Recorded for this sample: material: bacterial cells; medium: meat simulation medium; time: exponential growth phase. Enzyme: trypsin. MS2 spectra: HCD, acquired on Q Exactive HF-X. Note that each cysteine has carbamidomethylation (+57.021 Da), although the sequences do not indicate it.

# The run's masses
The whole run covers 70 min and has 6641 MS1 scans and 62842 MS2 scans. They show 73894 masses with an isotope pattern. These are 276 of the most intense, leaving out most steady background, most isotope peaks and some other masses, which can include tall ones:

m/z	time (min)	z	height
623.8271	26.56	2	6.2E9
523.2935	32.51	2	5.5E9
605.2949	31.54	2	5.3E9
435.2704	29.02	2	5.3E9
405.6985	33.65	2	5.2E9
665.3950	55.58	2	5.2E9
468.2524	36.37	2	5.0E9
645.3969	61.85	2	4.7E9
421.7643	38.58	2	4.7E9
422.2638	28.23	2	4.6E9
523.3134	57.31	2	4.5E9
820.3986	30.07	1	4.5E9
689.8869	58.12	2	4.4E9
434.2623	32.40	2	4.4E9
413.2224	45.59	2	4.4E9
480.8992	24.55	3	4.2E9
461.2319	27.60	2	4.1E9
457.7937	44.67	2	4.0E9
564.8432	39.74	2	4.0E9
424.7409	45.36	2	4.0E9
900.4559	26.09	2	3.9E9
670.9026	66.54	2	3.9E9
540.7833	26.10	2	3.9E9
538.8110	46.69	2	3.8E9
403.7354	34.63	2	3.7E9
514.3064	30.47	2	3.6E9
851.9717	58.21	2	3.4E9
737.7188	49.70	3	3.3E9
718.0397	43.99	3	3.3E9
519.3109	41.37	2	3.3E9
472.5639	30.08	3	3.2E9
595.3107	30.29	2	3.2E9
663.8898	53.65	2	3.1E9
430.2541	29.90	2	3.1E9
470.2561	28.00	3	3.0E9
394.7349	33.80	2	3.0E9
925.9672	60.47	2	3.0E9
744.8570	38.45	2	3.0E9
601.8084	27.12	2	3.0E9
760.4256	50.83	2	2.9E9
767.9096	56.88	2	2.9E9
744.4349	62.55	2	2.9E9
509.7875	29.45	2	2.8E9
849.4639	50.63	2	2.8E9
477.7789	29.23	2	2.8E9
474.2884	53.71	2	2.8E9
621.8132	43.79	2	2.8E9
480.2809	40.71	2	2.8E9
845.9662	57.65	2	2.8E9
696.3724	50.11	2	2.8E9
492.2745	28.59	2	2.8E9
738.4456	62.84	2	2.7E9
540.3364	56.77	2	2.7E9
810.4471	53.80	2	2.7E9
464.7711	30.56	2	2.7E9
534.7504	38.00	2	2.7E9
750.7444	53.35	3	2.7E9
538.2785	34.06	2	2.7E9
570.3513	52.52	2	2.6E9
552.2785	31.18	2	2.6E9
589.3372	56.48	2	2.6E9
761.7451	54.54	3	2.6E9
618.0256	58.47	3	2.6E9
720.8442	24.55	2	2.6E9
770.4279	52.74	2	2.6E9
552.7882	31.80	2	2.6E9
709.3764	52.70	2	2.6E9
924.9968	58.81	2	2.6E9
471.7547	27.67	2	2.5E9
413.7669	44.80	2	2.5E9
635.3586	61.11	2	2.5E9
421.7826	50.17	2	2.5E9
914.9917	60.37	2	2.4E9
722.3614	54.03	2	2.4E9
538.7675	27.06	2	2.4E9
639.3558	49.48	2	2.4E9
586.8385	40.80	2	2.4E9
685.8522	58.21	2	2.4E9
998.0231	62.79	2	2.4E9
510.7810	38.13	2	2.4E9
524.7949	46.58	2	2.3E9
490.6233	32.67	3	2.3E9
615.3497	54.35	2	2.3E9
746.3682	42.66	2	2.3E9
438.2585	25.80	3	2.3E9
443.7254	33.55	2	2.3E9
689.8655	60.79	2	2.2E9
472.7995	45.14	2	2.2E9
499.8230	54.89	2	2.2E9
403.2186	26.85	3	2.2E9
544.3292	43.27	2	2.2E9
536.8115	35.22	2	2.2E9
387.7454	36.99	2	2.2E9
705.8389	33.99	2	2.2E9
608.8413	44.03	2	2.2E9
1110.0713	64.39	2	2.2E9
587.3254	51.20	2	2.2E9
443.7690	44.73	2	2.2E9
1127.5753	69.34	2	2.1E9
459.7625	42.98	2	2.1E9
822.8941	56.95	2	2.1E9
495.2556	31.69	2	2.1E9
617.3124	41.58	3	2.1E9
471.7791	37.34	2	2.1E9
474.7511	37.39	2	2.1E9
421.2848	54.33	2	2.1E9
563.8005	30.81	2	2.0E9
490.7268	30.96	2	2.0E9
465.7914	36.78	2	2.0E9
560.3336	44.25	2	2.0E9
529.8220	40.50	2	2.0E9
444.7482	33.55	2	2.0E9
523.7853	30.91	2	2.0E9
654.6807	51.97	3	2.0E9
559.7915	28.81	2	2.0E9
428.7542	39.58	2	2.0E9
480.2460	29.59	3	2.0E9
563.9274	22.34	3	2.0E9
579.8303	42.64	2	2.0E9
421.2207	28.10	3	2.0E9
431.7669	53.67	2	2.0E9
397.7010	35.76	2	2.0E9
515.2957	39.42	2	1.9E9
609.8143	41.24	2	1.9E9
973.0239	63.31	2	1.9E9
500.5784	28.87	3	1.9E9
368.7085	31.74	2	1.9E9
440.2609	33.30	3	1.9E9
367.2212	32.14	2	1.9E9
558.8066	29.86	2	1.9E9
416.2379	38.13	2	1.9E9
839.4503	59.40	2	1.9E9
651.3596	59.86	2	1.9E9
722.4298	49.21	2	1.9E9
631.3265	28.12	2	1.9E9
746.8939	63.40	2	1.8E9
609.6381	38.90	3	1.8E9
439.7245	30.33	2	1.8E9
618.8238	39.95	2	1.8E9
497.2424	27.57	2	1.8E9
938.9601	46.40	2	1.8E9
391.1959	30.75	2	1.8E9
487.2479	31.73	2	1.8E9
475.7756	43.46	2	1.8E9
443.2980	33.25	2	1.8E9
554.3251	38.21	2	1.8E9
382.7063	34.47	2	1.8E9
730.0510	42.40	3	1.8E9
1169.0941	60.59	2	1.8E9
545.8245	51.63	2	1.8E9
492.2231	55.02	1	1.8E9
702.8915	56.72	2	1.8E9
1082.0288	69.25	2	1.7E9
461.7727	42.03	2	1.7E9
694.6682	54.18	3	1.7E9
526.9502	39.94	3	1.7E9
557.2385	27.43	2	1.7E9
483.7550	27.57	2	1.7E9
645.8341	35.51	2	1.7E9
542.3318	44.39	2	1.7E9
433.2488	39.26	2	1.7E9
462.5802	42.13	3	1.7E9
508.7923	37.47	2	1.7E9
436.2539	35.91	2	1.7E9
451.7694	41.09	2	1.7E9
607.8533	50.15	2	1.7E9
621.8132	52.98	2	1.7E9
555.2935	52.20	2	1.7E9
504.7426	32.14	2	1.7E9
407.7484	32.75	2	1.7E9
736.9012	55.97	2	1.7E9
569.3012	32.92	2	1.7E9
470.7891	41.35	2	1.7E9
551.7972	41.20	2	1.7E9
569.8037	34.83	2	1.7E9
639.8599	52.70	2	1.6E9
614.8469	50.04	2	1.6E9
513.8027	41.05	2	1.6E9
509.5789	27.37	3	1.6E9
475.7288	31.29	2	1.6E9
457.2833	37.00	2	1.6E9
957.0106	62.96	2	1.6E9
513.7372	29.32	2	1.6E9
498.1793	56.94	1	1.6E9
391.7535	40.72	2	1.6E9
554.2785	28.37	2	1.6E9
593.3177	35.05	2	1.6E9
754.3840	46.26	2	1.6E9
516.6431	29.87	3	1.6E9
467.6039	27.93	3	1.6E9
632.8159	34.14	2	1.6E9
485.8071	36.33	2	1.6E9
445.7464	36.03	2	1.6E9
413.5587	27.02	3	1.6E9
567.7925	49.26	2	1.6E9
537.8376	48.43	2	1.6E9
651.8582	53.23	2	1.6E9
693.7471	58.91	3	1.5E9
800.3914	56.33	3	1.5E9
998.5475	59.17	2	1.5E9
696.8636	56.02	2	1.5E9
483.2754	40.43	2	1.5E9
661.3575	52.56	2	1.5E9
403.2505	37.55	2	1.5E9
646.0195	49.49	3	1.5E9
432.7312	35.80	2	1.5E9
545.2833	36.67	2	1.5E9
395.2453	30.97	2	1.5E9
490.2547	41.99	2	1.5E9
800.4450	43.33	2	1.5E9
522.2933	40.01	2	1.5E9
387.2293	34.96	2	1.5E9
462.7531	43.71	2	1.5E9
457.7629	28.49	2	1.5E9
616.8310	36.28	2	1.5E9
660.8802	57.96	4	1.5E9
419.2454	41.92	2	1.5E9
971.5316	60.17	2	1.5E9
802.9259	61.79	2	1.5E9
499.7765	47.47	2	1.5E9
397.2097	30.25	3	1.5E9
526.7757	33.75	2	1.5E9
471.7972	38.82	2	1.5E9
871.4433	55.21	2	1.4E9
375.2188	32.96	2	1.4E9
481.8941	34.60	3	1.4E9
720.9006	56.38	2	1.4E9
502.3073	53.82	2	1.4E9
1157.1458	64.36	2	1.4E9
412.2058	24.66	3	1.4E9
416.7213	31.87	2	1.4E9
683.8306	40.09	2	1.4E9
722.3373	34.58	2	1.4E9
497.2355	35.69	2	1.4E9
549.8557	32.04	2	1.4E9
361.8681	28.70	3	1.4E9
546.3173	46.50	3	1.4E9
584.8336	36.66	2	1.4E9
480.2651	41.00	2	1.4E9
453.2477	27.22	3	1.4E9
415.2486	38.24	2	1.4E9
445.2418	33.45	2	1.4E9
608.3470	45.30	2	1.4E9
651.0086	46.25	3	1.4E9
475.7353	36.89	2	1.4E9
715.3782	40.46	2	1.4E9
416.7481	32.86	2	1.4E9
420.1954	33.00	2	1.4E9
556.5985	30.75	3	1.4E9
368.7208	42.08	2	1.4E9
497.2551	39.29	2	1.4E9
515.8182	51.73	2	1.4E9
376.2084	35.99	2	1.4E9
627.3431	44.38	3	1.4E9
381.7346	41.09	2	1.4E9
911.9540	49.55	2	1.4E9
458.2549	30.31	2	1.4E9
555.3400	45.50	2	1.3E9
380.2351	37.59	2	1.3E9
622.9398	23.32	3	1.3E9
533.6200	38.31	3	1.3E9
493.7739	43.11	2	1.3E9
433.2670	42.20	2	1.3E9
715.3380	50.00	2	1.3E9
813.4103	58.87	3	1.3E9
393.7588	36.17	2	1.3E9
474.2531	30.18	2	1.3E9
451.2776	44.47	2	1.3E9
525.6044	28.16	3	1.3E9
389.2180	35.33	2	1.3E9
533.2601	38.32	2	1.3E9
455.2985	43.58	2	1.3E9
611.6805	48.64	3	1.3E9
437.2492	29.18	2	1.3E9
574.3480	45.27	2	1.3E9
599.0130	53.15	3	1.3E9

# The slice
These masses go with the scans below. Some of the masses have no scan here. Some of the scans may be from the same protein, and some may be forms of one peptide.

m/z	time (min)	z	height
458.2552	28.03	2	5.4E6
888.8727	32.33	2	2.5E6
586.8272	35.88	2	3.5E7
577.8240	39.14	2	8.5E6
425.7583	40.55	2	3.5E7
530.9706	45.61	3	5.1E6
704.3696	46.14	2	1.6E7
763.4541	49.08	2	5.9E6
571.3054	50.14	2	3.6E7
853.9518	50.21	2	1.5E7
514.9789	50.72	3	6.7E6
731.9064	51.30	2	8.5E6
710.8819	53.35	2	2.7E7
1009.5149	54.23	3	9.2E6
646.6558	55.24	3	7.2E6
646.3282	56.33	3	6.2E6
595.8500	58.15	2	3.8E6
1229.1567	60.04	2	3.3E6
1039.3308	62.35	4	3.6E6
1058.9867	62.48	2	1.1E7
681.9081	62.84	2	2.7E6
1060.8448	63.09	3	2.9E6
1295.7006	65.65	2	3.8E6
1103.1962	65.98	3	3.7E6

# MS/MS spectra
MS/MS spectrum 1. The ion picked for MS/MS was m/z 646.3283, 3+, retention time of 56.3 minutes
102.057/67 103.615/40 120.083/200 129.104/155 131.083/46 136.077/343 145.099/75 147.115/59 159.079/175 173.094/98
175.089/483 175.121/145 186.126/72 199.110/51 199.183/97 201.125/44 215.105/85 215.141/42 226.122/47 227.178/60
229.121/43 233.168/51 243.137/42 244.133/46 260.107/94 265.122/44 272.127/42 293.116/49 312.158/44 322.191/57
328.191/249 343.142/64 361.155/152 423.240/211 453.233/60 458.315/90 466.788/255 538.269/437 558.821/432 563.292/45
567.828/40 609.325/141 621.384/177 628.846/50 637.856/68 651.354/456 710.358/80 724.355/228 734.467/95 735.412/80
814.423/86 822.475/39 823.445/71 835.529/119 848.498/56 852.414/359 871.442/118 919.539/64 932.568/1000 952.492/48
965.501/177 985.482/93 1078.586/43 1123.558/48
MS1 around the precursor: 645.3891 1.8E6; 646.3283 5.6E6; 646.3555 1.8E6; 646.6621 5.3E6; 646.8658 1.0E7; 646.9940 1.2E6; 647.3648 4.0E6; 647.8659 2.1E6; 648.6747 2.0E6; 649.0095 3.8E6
Peaks accounted for: {"175.121": "y1 +R", "322.191": "y2 +F", "423.240": "y3 +T", "538.269": "y4 +D", "651.354": "y5 +I", "814.423": "y6 +Y", "871.442": "y7 +G", "985.482": "y8 +N", "186.126": "b2 +GK", "563.292": "b5 +FTE", "710.358": "b6 +F", "823.445": "b7 +L", "952.492": "b8 +E", "1123.558": "b10 +NG", "102.057": "imm E", "120.083": "imm F", "136.077": "imm Y"}
Candidates:
* GKFTEFLENGYIDTFR: 0.99

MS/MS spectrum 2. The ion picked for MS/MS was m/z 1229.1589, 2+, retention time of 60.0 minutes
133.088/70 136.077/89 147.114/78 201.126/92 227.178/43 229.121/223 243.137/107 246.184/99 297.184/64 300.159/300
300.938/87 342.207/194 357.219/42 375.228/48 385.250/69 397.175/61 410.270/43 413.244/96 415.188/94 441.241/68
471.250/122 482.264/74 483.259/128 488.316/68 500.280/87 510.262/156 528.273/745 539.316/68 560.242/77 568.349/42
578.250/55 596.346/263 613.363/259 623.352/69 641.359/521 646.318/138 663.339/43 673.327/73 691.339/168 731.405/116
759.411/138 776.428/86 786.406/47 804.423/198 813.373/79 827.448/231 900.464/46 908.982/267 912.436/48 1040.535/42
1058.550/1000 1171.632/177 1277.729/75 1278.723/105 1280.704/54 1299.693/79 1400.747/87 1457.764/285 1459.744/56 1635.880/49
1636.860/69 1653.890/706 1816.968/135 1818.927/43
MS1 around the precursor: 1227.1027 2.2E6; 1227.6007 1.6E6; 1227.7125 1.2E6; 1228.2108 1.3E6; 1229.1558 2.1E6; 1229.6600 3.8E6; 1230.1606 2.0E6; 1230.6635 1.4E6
Peaks accounted for: {"147.114": "y1 +K", "246.184": "y2 +V", "375.228": "y3 +E", "488.316": "y4 +L", "731.405": "y6 +NE", "1058.550": "y9 +PTE", "1171.632": "y10 +I", "1299.693": "y11 +Q", "1400.747": "y12 +T", "1457.764": "y13 +G", "1653.890": "y15 +PV", "827.448": "y15^2", "1816.968": "y16 +Y", "908.982": "y16^2", "229.121": "b2 +DI", "342.207": "b3 +L", "471.250": "b4 +E", "528.273": "b5 +G", "641.359": "b6 +I", "804.423": "b7 +Y", "357.219": "y3-H2O", "1040.535": "y9-H2O", "1635.880": "y15-H2O", "1636.860": "y15-NH3", "900.464": "y16-NH3^2", "510.262": "b5-H2O", "623.352": "b6-H2O", "786.406": "b7-H2O", "201.126": "a2", "500.280": "a5", "613.363": "a6", "776.428": "a7", "227.178": "internal-IL", "243.137": "internal-LE", "300.159": "internal-LEG", "413.244": "internal-ILEG", "441.241": "internal-IPTE", "483.259": "internal-PVGTQ", "596.346": "internal-PVGTQI", "136.077": "imm Y"}
Candidates:
* DILEGIYPVGTQIPTENELEVK: 0.99

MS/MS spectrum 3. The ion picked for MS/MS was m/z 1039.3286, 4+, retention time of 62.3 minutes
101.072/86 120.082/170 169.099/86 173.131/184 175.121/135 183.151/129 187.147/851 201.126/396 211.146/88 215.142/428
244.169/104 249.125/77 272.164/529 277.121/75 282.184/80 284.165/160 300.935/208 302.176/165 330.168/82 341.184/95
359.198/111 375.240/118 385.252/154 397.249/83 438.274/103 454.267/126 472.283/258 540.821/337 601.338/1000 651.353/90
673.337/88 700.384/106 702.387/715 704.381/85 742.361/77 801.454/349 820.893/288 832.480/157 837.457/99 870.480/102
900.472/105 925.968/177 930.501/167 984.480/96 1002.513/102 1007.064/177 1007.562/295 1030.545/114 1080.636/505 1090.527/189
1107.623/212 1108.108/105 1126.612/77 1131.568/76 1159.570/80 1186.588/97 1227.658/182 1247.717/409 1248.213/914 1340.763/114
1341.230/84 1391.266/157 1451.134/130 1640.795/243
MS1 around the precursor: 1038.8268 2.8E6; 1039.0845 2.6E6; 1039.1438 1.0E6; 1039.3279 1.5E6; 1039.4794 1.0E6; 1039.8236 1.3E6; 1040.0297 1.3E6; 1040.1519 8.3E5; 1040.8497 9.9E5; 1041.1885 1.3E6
Peaks accounted for: {"244.169": "y2 +PK", "700.384": "y6", "1080.636": "y10", "540.821": "y10^2", "1007.562": "y19^2", "1107.623": "y21^2 +SL", "1248.213": "y24^2 +PAI", "1391.266": "y27^2 +TGQ", "1227.658": "y35^3", "201.126": "b2 +SL", "272.164": "b3 +A", "385.252": "b4 +L", "472.283": "b5 +S", "454.267": "b5-H2O", "1126.612": "b11-H2O", "173.131": "a2", "282.184": "internal-PAI", "673.337": "internal-PFTQQA", "101.072": "imm Q", "120.082": "imm F"}
Candidates:
* SLALSPFTQQANLTGQPAISLPTHIAEN(deam)GLPLGIHFTAPK with an M+2 precursor: 0.55
* anything else: 0.45

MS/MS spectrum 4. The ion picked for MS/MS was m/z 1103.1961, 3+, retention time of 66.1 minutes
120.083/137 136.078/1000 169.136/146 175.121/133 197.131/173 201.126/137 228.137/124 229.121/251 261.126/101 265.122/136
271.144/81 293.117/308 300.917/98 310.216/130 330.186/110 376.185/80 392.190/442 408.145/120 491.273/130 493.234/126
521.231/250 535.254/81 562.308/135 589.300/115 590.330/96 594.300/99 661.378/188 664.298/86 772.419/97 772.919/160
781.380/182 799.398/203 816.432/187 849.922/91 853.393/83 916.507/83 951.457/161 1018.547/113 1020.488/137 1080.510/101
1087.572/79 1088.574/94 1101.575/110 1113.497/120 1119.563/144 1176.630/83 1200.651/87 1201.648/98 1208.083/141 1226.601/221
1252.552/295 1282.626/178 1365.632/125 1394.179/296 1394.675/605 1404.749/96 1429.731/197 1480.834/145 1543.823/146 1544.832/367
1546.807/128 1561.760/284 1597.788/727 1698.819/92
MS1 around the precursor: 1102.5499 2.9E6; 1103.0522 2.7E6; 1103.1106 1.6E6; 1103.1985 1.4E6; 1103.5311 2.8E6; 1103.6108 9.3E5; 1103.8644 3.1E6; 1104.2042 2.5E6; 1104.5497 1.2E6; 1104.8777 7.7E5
Peaks accounted for: {"535.254": "y4", "664.298": "y5 +E", "951.457": "y8 +SSL", "1080.510": "y9 +E", "1252.552": "y11 +GD", "1365.632": "y12 +L", "1561.760": "y14 +PV", "781.380": "y14^2", "1394.179": "y23^2", "229.121": "b2 +LD", "392.190": "b3 +Y", "521.231": "b4 +E", "201.126": "a2", "493.234": "a4", "310.216": "internal-LPV", "408.145": "internal-DYE", "120.083": "imm F", "136.078": "imm Y", "1394.675": "y23^2 13C"}
Candidates:
* LDYEPYIYFEHYLPVLGDESSLEQMEK: 0.90

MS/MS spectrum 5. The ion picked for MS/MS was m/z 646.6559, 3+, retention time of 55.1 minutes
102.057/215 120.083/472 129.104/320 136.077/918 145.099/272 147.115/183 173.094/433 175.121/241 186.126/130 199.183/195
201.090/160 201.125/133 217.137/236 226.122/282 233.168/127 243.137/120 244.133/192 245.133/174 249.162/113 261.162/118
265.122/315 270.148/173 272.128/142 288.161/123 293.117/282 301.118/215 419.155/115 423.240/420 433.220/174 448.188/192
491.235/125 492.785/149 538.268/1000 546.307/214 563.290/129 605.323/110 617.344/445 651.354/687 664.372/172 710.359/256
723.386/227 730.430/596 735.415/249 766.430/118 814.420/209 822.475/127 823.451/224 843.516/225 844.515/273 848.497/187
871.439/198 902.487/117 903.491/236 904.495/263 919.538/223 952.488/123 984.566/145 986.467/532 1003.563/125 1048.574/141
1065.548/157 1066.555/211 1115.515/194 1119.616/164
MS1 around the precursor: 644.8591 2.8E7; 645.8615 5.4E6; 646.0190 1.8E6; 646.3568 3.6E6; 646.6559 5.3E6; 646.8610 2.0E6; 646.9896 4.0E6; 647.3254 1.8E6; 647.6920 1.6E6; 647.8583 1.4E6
Relative to scan 1, this peptide measures about 0.98 Da heavier. Recurring here: scan 1's b7, b8, y1, y3, y4, y5, y6 and y7. Moved by the same mass: scan 1's y8 to 986.467.
Peaks accounted for: {"175.121": "y1 +R", "423.240": "y3 +TF", "538.268": "y4 +D", "651.354": "y5 +I", "814.420": "y6 +Y", "871.439": "y7 +G", "986.467": "y8 +N(deam)", "1115.515": "y9 +E", "186.126": "b2 +GK", "563.290": "b5 +FTE", "710.359": "b6 +F", "823.451": "b7 +L", "952.488": "b8 +E", "102.057": "imm E", "120.083": "imm F", "136.077": "imm Y"}
Candidates:
* GKFTEFLEN(deam)GYIDTFR: 0.99

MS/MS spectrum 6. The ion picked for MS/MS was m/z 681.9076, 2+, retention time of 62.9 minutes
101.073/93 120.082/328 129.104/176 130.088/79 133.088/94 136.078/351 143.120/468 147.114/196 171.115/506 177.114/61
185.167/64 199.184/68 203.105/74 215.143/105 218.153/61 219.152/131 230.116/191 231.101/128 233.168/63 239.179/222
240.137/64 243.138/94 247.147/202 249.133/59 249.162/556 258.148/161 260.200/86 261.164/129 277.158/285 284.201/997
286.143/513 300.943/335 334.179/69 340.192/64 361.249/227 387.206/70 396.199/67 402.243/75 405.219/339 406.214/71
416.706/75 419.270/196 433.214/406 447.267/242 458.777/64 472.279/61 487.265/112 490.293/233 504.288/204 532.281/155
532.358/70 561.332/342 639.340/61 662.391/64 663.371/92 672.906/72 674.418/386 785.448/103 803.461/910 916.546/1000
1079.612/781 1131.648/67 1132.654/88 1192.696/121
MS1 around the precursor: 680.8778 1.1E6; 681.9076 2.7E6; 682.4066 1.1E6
Peaks accounted for: {"147.114": "y1 +K", "260.200": "y2 +L", "361.249": "y3 +T", "490.293": "y4 +E", "561.332": "y5 +A", "674.418": "y6 +I", "803.461": "y7 +E", "916.546": "y8 +I", "458.777": "y8^2", "1079.612": "y9 +Y", "1192.696": "y10 +L", "171.115": "b2 +GL", "284.201": "b3 +L", "447.267": "b4 +Y", "129.104": "y1-H2O", "130.088": "y1-NH3", "472.279": "y4-H2O", "785.448": "y7-H2O", "143.120": "a2", "419.270": "a4", "672.906": "p-H2O^2", "203.105": "internal-ET-CO", "215.143": "internal-TL", "231.101": "internal-ET", "243.138": "internal-IE", "249.162": "internal-LY-CO", "277.158": "internal-LY", "136.078": "imm Y"}
Candidates:
* GLLYIEIAETLK: 0.99

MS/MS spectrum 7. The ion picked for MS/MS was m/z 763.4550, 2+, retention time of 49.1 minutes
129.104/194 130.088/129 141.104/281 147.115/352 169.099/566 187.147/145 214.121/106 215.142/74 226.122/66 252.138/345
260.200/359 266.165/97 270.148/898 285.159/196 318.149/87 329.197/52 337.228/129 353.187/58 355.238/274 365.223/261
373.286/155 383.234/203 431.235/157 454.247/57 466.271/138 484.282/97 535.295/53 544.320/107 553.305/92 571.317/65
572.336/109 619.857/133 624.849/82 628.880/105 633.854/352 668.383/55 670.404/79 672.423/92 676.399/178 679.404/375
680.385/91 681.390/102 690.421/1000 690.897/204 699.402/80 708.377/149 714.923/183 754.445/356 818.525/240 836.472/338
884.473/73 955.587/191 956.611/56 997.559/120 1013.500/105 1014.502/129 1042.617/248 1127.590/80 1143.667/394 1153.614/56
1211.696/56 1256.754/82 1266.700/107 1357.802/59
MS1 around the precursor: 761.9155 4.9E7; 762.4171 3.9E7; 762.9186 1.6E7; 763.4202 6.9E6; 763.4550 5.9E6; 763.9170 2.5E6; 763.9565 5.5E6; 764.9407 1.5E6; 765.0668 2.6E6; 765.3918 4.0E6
Peaks accounted for: no assignments
Candidates: no peptide assigned

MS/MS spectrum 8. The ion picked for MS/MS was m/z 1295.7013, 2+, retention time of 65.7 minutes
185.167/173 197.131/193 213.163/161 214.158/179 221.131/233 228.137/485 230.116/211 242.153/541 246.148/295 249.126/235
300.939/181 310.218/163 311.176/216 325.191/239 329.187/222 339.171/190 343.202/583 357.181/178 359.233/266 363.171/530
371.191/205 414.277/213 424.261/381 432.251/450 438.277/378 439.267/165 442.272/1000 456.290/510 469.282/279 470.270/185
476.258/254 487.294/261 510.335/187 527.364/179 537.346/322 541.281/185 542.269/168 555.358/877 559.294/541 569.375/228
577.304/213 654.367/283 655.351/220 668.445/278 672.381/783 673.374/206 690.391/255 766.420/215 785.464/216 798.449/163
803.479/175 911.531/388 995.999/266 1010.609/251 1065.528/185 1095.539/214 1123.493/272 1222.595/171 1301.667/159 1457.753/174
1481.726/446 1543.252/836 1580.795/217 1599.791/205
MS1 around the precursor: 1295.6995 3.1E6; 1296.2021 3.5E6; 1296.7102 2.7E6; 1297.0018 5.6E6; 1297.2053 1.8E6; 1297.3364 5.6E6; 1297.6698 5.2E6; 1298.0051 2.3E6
Peaks accounted for: {"246.148": "y2 +NL", "359.233": "y3 +I", "487.294": "y4 +Q", "1481.726": "y13", "1580.795": "y14 +V", "213.163": "b2 +LV", "442.272": "b5 +SAA", "555.358": "b6 +I", "668.445": "b7 +L", "911.531": "b9 +NE", "1010.609": "b10 +V", "228.137": "y2-H2O", "469.282": "y4-H2O", "470.270": "y4-NH3", "424.261": "b5-H2O", "537.346": "b6-H2O", "185.167": "a2", "414.277": "a5", "527.364": "a6", "230.116": "internal-SAA", "329.187": "internal-VSAA", "339.171": "internal-LNE-H2O", "343.202": "internal-SAAI", "357.181": "internal-LNE"}
Candidates:
* LVSAAILNEVVGSDHCPVELQINL: 0.90

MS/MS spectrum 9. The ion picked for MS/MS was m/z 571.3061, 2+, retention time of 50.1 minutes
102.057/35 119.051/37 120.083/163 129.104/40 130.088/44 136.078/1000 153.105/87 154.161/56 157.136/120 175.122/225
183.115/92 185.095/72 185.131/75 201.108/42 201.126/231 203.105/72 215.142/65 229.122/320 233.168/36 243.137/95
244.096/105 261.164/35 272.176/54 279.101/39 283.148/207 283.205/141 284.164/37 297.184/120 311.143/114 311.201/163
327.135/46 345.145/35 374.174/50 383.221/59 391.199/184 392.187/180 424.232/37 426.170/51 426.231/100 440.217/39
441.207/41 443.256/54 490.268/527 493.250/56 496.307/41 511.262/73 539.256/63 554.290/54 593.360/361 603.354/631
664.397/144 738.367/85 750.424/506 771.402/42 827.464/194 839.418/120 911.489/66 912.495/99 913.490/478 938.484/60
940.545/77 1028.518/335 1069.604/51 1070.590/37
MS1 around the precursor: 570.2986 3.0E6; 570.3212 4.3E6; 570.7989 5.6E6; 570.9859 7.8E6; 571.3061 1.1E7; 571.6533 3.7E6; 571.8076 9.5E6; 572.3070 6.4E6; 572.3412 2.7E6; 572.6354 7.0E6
Peaks accounted for: {"175.122": "y1 +R", "391.199": "y3 +SE", "490.268": "y4 +V", "603.354": "y5 +I", "750.424": "y6 +F", "913.490": "y7 +Y", "1028.518": "y8 +D", "229.122": "b2 +ID", "392.187": "b3 +Y", "539.256": "b4 +F", "374.174": "b3-H2O", "201.126": "a2", "511.262": "a4", "233.168": "internal-FI-CO", "261.164": "internal-FI", "279.101": "internal-DY", "283.148": "internal-YF-CO", "311.143": "internal-YF", "426.170": "internal-DYF", "102.057": "imm E", "120.083": "imm F", "136.078": "imm Y"}
Candidates:
* IDYFIVSER: 0.99

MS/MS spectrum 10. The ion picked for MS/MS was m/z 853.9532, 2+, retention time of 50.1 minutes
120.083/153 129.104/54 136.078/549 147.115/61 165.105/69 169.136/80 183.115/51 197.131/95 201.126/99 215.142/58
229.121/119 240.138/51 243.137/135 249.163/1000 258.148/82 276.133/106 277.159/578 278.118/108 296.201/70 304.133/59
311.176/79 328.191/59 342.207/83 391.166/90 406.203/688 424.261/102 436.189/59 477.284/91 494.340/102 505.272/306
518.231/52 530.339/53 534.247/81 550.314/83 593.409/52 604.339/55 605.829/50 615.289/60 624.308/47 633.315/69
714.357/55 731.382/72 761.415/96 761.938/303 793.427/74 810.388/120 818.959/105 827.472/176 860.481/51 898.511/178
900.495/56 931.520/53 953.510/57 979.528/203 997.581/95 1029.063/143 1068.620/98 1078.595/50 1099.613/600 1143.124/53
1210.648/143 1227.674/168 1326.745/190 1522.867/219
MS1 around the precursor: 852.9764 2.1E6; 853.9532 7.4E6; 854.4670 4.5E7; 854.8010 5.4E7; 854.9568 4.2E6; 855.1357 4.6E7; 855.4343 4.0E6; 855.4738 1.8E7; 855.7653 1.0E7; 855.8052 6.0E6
Peaks accounted for: {"147.115": "y1 +K", "530.339": "y5", "827.472": "y8 +PAE", "898.511": "y9 +A", "997.581": "y10 +V", "1068.620": "y11 +A", "391.166": "b3 +FQD", "129.104": "y1-H2O", "258.148": "y2-NH3", "120.083": "imm F"}
Candidates:
* FQDTFAVAPAEAAIQK: 0.90
Likely interfering peptide: YIEVVGTYNPVVQPAAVKVEEEK, 3+, precursor 854.47. Ions: b2 277.159, b3 406.203, b4 505.272, y4 534.247, b5 604.339, y5 633.315, y6 761.415, y7 860.481, y8 931.520, y10 1099.613, y11 1227.674, y12 1326.745, y14 1522.867

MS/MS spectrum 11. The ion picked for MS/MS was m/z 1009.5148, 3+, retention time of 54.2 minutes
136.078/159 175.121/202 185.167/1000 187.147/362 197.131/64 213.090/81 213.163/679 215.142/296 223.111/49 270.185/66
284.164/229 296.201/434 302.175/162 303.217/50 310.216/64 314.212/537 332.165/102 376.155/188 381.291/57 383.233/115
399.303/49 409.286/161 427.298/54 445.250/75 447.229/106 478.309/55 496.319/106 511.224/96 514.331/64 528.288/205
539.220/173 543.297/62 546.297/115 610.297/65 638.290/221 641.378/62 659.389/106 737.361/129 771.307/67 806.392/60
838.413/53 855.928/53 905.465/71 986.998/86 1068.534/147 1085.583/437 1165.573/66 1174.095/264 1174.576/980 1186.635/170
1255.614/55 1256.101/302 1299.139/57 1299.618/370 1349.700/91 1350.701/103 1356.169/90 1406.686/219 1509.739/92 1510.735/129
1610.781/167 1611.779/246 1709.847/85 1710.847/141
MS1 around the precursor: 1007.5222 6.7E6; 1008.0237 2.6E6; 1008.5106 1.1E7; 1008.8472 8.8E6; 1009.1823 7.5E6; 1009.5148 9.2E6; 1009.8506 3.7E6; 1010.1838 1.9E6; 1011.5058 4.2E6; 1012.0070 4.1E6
Peaks accounted for: {"175.121": "y1 +R", "303.217": "y2 +K", "659.389": "y5 +NEL", "1350.701": "y11", "1510.735": "y12 +C", "1611.779": "y13 +T", "806.392": "y13^2", "1710.847": "y14 +V", "855.928": "y14^2", "905.465": "y15^2 +V", "986.998": "y16^2 +Y", "1068.534": "y17^2 +Y", "1174.576": "y19^2 +PD", "1256.101": "y20^2 +Y", "1299.618": "y21^2 +S", "1356.169": "y22^2 +L", "1406.686": "y23^2 +T", "213.163": "b2 +VI", "314.212": "b3 +T", "427.298": "b4 +L", "514.331": "b5 +S", "641.378": "y5-H2O", "1165.573": "y19-H2O^2", "296.201": "b3-H2O", "409.286": "b4-H2O", "496.319": "b5-H2O", "185.167": "a2", "399.303": "a4", "187.147": "internal-IT-CO", "197.131": "internal-IT-H2O", "213.090": "internal-PD", "215.142": "internal-IT", "284.164": "internal-TLS-H2O", "302.175": "internal-TLS", "376.155": "internal-YPD", "539.220": "internal-YPDY", "638.290": "internal-PDYYV", "737.361": "internal-PDYYVV", "136.078": "imm Y"}
Candidates:
* VITLSYPDYYVVTCYTPN(deam)SQNELKR with an M+2 precursor: 0.35
* VITLSYPDYYVVTCYTPNSQNELKR with an M+3 precursor: 0.25
* VITLSYPDYYVVTCYTPNSQN(deam)ELKR with an M+2 precursor: 0.15
* VITLSYPDYYVVTCYTPNSQ(deam)NELKR with an M+2 precursor: 0.10
The extra dalton could be deamidation or an isotope peak.

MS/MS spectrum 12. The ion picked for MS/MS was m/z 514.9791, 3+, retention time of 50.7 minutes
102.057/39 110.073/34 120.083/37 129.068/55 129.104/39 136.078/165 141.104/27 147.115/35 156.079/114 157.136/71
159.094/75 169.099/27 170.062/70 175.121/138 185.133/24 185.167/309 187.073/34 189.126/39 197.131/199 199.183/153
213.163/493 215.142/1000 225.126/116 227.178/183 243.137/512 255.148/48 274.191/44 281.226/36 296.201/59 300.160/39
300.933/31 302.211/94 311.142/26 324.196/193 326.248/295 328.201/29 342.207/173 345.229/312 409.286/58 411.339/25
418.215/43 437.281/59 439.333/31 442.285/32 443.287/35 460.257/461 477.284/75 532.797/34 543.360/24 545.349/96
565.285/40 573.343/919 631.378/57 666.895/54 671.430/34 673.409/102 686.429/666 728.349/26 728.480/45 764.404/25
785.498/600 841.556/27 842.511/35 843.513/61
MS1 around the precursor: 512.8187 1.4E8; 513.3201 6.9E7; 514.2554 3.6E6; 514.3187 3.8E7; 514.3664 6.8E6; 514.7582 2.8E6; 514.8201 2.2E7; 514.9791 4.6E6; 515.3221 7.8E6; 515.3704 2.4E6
Peaks accounted for: {"175.121": "y1 +R", "671.430": "y6", "631.378": "y12^2", "666.895": "y13^2 +A", "477.284": "y14^3 +P", "120.083": "imm F"}
Candidates:
* IPASFSGLVGLKPTR: 0.90
Likely interfering peptide: EIVIIDAVR, 2+, precursor 514.32. Ions: b2 243.137, y2 274.191, b3 342.207, y3 345.229, y4 460.257, y5 573.343, y6 686.429, y7 785.498

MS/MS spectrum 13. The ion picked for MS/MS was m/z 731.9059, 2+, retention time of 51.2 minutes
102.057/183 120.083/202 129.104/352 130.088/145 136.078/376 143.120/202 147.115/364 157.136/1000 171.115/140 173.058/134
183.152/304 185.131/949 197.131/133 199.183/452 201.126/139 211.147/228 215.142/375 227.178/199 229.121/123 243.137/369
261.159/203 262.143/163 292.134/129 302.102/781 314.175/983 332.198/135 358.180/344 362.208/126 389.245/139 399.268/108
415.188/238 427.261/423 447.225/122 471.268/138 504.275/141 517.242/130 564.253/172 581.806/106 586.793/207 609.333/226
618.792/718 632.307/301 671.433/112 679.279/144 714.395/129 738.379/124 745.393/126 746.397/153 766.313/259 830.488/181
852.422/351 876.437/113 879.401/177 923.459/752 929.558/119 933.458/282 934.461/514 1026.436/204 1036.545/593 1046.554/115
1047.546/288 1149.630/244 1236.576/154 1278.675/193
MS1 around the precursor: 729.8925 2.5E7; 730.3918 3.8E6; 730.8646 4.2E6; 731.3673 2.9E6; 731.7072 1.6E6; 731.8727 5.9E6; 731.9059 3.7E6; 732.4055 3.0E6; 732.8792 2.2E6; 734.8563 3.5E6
Peaks accounted for: {"147.115": "y1 +K", "389.245": "y3 +LE", "609.333": "y5 +GY", "738.379": "y6 +E", "852.422": "y7 +N", "923.459": "y8 +A", "1036.545": "y9 +L", "1149.630": "y10 +I", "1278.675": "y11 +E", "185.131": "b2 +AI", "314.175": "b3 +E", "427.261": "b4 +I", "129.104": "y1-H2O", "130.088": "y1-NH3", "157.136": "a2", "399.268": "a4", "102.057": "imm E", "136.078": "imm Y"}
Candidates:
* AIEILANEGYLEK: 0.99

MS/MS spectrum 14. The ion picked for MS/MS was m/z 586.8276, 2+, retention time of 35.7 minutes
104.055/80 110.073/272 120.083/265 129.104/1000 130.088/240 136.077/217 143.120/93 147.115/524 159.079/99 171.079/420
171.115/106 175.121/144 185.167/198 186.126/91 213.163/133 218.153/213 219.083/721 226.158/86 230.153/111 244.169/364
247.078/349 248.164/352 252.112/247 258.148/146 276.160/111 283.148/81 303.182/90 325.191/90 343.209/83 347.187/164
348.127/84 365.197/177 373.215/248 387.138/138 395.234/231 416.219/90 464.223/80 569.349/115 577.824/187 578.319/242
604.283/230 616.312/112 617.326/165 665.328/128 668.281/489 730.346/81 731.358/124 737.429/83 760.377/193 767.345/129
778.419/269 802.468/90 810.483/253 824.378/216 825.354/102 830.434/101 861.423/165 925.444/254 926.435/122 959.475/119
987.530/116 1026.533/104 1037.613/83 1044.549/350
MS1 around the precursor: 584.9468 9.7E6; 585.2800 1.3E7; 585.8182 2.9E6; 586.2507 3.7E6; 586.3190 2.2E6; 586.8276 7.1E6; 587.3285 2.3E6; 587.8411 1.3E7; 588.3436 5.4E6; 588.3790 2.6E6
Peaks accounted for: {"147.115": "y1 +K", "248.164": "y2 +T", "395.234": "y3 +F", "737.429": "y7", "987.530": "y9 +YS", "1044.549": "y10 +G", "186.126": "b2 +KG", "665.328": "b7", "778.419": "b8 +I", "1026.533": "b10 +FT", "129.104": "y1-H2O", "130.088": "y1-NH3", "230.153": "y2-H2O", "577.824": "p-H2O^2", "578.319": "p-NH3^2", "120.083": "imm F", "136.077": "imm Y"}
Candidates:
* KGYSGTAIFTK: 0.99

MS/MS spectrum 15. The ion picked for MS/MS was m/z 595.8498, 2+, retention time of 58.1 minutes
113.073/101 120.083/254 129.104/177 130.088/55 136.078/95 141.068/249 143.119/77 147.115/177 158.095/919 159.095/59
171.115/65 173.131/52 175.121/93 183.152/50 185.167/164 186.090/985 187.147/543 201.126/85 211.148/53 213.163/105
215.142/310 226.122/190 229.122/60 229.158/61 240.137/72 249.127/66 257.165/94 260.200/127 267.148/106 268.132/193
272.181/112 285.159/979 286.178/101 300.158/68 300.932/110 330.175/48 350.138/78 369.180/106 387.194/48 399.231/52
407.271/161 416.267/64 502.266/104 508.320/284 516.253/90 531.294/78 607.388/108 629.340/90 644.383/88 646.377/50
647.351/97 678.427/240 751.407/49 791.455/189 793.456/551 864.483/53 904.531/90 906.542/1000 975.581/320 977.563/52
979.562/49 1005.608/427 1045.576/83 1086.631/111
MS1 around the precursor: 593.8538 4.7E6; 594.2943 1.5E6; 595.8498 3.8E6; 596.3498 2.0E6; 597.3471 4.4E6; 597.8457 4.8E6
Peaks accounted for: {"147.115": "y1 +K", "260.200": "y2 +L", "407.271": "y3 +F", "508.320": "y4 +T", "607.388": "y5 +V", "678.427": "y6 +A", "793.456": "y7 +D", "906.542": "y8 +L", "1005.608": "y9 +V", "186.090": "b2 +NA", "285.159": "b3 +V", "129.104": "y1-H2O", "130.088": "y1-NH3", "267.148": "b3-H2O", "268.132": "b3-NH3", "158.095": "a2", "257.165": "a3", "143.119": "internal-AV-CO", "171.115": "internal-AV", "173.131": "internal-VT-CO", "185.167": "internal-VL-CO", "201.126": "internal-VT", "213.163": "internal-VL", "229.122": "internal-LD", "249.127": "internal-TF", "300.158": "internal-LDA", "387.194": "internal-DAVT", "399.231": "internal-AVLD", "120.083": "imm F"}
Candidates:
* NAVLDAVTFLK: 0.99

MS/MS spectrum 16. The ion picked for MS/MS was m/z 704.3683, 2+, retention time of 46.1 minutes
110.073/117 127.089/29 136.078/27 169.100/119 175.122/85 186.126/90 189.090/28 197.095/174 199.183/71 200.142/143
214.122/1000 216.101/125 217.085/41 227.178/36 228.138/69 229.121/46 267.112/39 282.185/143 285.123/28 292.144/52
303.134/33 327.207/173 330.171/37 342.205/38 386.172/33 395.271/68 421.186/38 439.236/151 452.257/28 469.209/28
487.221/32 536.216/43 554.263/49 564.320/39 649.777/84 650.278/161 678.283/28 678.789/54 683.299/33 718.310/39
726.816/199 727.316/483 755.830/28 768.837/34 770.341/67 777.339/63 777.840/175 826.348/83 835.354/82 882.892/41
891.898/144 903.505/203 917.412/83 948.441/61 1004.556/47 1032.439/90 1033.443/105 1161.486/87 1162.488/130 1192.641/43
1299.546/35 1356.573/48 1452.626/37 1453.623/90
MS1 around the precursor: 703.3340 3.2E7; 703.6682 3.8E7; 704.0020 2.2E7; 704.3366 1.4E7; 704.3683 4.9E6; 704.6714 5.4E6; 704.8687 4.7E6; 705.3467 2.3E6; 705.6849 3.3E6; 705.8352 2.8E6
Peaks accounted for: {"564.320": "y6", "903.505": "y9 +PEI", "452.257": "y9^2", "1004.556": "y10 +T", "1192.641": "y12 +ST", "216.101": "b2 +TN", "303.134": "b3 +S", "186.126": "y2-H2O", "285.123": "b3-H2O", "386.172": "b4-H2O", "487.221": "b5-H2O"}
Candidates:
* TNSTTPEIAAAFGK: 0.90
Likely interfering peptide: VNILDTPGHEDFSEDTYR, 3+, precursor 703.34. Ions: y1 175.122, b2 214.122, b3 327.207, y3 439.236, y4 554.263, y6 770.341, y7 917.412, y8 1032.439, y9 1161.486, y12 1452.626

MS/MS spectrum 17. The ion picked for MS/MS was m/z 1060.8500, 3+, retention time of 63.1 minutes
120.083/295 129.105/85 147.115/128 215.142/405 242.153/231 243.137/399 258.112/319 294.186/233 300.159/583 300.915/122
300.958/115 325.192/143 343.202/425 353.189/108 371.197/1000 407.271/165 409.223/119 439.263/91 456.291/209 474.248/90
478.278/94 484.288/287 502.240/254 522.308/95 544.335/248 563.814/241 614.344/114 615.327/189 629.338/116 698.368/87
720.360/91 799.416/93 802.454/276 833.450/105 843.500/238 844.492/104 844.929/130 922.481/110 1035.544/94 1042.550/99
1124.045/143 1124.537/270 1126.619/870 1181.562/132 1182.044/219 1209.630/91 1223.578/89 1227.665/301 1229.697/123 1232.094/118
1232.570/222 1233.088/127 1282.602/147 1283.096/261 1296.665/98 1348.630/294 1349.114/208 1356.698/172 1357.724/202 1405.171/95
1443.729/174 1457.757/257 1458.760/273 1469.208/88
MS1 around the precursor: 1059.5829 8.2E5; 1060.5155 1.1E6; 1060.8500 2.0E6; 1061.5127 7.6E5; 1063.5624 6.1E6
Peaks accounted for: no assignments
Candidates: none found

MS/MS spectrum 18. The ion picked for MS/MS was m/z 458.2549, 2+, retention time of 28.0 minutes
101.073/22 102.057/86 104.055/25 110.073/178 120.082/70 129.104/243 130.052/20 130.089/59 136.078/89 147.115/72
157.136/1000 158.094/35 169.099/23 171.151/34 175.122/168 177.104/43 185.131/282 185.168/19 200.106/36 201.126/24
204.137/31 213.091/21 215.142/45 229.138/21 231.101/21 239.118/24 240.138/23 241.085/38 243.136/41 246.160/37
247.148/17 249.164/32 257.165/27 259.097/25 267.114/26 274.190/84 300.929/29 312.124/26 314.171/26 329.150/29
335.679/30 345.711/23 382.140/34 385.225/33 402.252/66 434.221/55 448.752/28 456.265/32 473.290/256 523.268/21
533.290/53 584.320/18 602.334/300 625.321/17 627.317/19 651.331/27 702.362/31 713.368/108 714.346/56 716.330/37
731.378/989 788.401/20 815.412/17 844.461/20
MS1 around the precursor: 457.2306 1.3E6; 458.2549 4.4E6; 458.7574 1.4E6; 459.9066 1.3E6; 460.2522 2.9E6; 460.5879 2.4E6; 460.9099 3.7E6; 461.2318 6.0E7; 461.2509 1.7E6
Peaks accounted for: {"175.122": "y1 +R", "274.190": "y2 +V", "402.252": "y3 +Q", "473.290": "y4 +A", "602.334": "y5 +E", "731.378": "y6 +E", "844.461": "y7 +I", "185.131": "b2 +AI", "314.171": "b3 +E", "158.094": "y1-NH3", "257.165": "y2-NH3", "385.225": "y3-NH3", "456.265": "y4-NH3", "584.320": "y5-H2O", "713.368": "y6-H2O", "714.346": "y6-NH3", "157.136": "a2", "200.106": "internal-AQ", "215.142": "internal-IE-CO", "231.101": "internal-EE-CO", "241.085": "internal-EE-H2O", "243.136": "internal-IE", "259.097": "internal-EE", "329.150": "internal-EAQ", "101.073": "imm Q", "102.057": "imm E"}
Candidates:
* AIEEAQVR: 0.99

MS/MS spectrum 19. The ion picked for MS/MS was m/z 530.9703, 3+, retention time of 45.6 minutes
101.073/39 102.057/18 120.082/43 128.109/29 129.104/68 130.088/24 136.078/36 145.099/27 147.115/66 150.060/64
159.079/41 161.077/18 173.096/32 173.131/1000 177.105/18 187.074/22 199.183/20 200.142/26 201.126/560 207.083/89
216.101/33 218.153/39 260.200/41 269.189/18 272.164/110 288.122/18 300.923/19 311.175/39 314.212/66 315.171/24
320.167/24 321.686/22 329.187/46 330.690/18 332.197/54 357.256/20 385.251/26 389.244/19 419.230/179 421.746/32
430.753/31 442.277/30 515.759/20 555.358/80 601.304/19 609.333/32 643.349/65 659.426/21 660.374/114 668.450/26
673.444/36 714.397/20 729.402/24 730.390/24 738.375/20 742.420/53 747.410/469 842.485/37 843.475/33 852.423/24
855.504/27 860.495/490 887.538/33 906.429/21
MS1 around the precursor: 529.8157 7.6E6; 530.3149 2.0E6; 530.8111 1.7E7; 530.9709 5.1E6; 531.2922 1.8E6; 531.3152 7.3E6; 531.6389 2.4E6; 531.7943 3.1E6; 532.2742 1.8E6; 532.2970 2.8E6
Relative to scan 13, this peptide measures about 128.09 Da heavier. The peaks in common include that scan's y1, y3, y5, y6 and y7. Shifted by that mass: scan 13's b3 to 442.277 (b4 here), b4 to 555.358 (b5 here).
Peaks accounted for: {"147.115": "y1 +K", "389.244": "y3 +LE", "609.333": "y5 +GY", "738.375": "y6 +E", "852.423": "y7 +N", "200.142": "b2 +KA", "442.277": "b4 +IE", "555.358": "b5 +I", "668.450": "b6 +L", "129.104": "y1-H2O", "130.088": "y1-NH3", "906.429": "y8-NH3", "102.057": "imm E", "136.078": "imm Y"}
Candidates:
* KAIEILANEGYLEK: 0.85
* anything else: 0.15
Likely interfering peptide: SILSQISNAK, 2+, precursor 530.81. Ions: b2 201.126, y2 218.153, b3 314.212, y3 332.197, y4 419.230, y6 660.374, y7 747.410, b8 843.475, y8 860.495

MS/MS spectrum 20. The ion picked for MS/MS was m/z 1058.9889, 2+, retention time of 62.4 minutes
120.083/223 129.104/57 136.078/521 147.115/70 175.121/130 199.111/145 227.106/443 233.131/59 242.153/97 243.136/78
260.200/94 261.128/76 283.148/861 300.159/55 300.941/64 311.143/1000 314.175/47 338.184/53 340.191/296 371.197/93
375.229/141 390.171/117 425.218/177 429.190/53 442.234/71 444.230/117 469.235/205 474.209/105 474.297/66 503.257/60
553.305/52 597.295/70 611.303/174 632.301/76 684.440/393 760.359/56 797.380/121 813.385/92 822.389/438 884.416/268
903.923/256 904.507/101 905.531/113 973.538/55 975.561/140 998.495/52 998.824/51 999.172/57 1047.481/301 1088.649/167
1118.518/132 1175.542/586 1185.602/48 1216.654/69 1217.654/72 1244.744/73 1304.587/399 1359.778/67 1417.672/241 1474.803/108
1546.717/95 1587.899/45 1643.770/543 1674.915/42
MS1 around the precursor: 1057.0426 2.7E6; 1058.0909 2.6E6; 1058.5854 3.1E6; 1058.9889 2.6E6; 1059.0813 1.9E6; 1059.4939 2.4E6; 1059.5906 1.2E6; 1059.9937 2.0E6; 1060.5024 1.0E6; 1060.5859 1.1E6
Peaks accounted for: {"175.121": "y1 +R", "338.184": "y2 +Y", "425.218": "y3 +S", "611.303": "y4 +W", "797.380": "y5 +W", "884.416": "y6 +S", "1047.481": "y7 +Y", "1118.518": "y8 +A", "1175.542": "y9 +G", "1304.587": "y10 +E", "1417.672": "y11 +L", "1546.717": "y12 +E", "1643.770": "y13 +P", "822.389": "y13^2", "903.923": "y14^2 +Y", "311.143": "b2 +YF", "474.209": "b3 +Y", "813.385": "b6 +PEL", "283.148": "a2", "199.111": "internal-PE-CO", "227.106": "internal-PE", "233.131": "internal-YP-CO", "243.136": "internal-EL", "261.128": "internal-YP", "300.159": "internal-LEG", "340.191": "internal-PEL", "371.197": "internal-LEGA", "390.171": "internal-YPE", "469.235": "internal-PELE", "503.257": "internal-YPEL", "597.295": "internal-PELEGA", "120.083": "imm F", "136.078": "imm Y"}
Candidates:
* YFYPELEGAYSWWSYR: 0.99

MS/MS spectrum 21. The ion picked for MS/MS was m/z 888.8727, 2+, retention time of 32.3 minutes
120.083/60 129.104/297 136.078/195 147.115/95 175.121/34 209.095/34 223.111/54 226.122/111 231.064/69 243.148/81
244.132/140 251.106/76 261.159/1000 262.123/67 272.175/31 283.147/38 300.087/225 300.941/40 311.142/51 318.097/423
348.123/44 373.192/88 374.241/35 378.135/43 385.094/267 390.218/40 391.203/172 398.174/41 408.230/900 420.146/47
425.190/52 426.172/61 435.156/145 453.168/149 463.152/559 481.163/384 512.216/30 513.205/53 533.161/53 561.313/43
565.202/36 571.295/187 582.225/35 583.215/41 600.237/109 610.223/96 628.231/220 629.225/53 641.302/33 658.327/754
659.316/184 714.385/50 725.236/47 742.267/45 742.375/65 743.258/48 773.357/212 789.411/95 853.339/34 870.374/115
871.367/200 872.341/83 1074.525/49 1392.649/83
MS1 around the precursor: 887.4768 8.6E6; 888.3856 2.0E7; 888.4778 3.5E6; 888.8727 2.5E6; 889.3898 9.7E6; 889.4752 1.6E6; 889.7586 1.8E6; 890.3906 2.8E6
Peaks accounted for: no assignments
Candidates: no peptide assigned

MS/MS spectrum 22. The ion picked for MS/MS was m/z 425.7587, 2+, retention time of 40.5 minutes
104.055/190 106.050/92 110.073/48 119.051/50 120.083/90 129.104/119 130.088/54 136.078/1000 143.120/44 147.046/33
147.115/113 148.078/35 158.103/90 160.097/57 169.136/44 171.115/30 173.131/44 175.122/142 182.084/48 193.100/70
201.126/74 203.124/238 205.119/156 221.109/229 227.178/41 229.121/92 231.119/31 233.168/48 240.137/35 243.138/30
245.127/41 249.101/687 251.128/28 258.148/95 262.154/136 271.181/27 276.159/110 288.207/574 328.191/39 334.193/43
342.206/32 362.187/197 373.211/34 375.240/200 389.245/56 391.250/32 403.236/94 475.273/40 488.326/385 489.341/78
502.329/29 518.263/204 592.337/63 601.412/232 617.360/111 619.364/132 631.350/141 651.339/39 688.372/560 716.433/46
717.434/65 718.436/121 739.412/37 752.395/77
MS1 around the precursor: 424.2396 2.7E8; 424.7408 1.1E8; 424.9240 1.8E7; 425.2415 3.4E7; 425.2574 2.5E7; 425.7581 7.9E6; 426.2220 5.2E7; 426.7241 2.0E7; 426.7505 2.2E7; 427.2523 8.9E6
Peaks accounted for: no assignments
Candidates: unidentified

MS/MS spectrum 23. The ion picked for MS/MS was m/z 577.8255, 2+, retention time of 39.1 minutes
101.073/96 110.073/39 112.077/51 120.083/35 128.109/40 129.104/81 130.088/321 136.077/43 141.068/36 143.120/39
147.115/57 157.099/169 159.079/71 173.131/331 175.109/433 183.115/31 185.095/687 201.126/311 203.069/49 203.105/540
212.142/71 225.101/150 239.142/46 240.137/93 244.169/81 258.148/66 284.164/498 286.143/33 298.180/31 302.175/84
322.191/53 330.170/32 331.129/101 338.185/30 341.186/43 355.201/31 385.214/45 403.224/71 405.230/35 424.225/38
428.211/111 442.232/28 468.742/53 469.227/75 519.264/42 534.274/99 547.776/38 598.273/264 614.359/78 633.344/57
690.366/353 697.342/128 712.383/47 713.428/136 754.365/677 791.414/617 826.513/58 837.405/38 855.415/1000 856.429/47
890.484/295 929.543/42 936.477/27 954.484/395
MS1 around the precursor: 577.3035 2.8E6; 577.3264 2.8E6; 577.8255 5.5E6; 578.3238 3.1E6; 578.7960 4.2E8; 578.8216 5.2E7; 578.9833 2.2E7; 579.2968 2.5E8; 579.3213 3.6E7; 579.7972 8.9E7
Peaks accounted for: no assignments
Candidates: no reliable match

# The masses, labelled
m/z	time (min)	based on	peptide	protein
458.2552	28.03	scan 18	AIEEAQVR	Amidase (A0AAW9K5X1)
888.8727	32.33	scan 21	unknown	-
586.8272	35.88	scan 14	KGYSGTAIFTK	Exodeoxyribonuclease III (A0AAW9K0J6)
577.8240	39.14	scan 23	unknown	-
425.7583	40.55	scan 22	unknown	-
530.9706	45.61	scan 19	KAIEILANEGYLEK	GntR family transcriptional regulator (A0AAW9JUU5)
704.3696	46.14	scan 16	TNSTTPEIAAAFGK	GntR family transcriptional regulator (A0AAW9JUU5)
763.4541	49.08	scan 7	unknown	-
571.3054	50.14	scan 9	IDYFIVSER	Exodeoxyribonuclease III (A0AAW9K0J6)
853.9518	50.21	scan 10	FQDTFAVAPAEAAIQK	GntR family transcriptional regulator (A0AAW9JUU5)
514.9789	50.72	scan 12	IPASFSGLVGLKPTR	Amidase (A0AAW9K5X1)
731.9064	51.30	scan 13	AIEILANEGYLEK	GntR family transcriptional regulator (A0AAW9JUU5)
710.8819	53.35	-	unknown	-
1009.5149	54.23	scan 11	VITLSYPDYYVVTCYTPN(deam)SQNELKR with an M+2 precursor (uncertain)	Exodeoxyribonuclease III (A0AAW9K0J6)
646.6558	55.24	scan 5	GKFTEFLEN(deam)GYIDTFR	Exodeoxyribonuclease III (A0AAW9K0J6)
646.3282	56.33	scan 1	GKFTEFLENGYIDTFR	Exodeoxyribonuclease III (A0AAW9K0J6)
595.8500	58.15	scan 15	NAVLDAVTFLK	Amidase (A0AAW9K5X1)
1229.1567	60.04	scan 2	DILEGIYPVGTQIPTENELEVK	GntR family transcriptional regulator (A0AAW9JUU5)
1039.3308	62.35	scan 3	SLALSPFTQQANLTGQPAISLPTHIAEN(deam)GLPLGIHFTAPK with an M+2 precursor (uncertain)	Amidase (A0AAW9K5X1), if the peptide is right
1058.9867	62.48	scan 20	YFYPELEGAYSWWSYR	Exodeoxyribonuclease III (A0AAW9K0J6)
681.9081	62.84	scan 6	GLLYIEIAETLK	GntR family transcriptional regulator (A0AAW9JUU5)
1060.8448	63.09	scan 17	unknown	-
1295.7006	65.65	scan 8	LVSAAILNEVVGSDHCPVELQINL	Exodeoxyribonuclease III (A0AAW9K0J6)
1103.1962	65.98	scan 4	LDYEPYIYFEHYLPVLGDESSLEQMEK	GntR family transcriptional regulator (A0AAW9JUU5)

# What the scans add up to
- Scans 1, 5, 8, 9, 11, 14 and 20: 6 peptides of Exodeoxyribonuclease III (RAK27_11395, A0AAW9K0J6). These scans cover residues 60-70, 91-115, 172-203, 215-223 and 228-251 of its 251 residues.
- Scans 2, 4, 6, 10, 13, 16 and 19: 7 peptides of GntR family transcriptional regulator (RAK27_10255, A0AAW9JUU5). These scans cover residues 5-16, 18-39, 49-62, 108-121, 132-158 and 175-190 of its 234 residues.
- Scans 12, 15 and 18: 3 peptides of Amidase (RAK27_03620, A0AAW9K5X1). These scans cover residues 49-56, 174-188 and 274-284 of its 486 residues. Scan 3 may belong here too.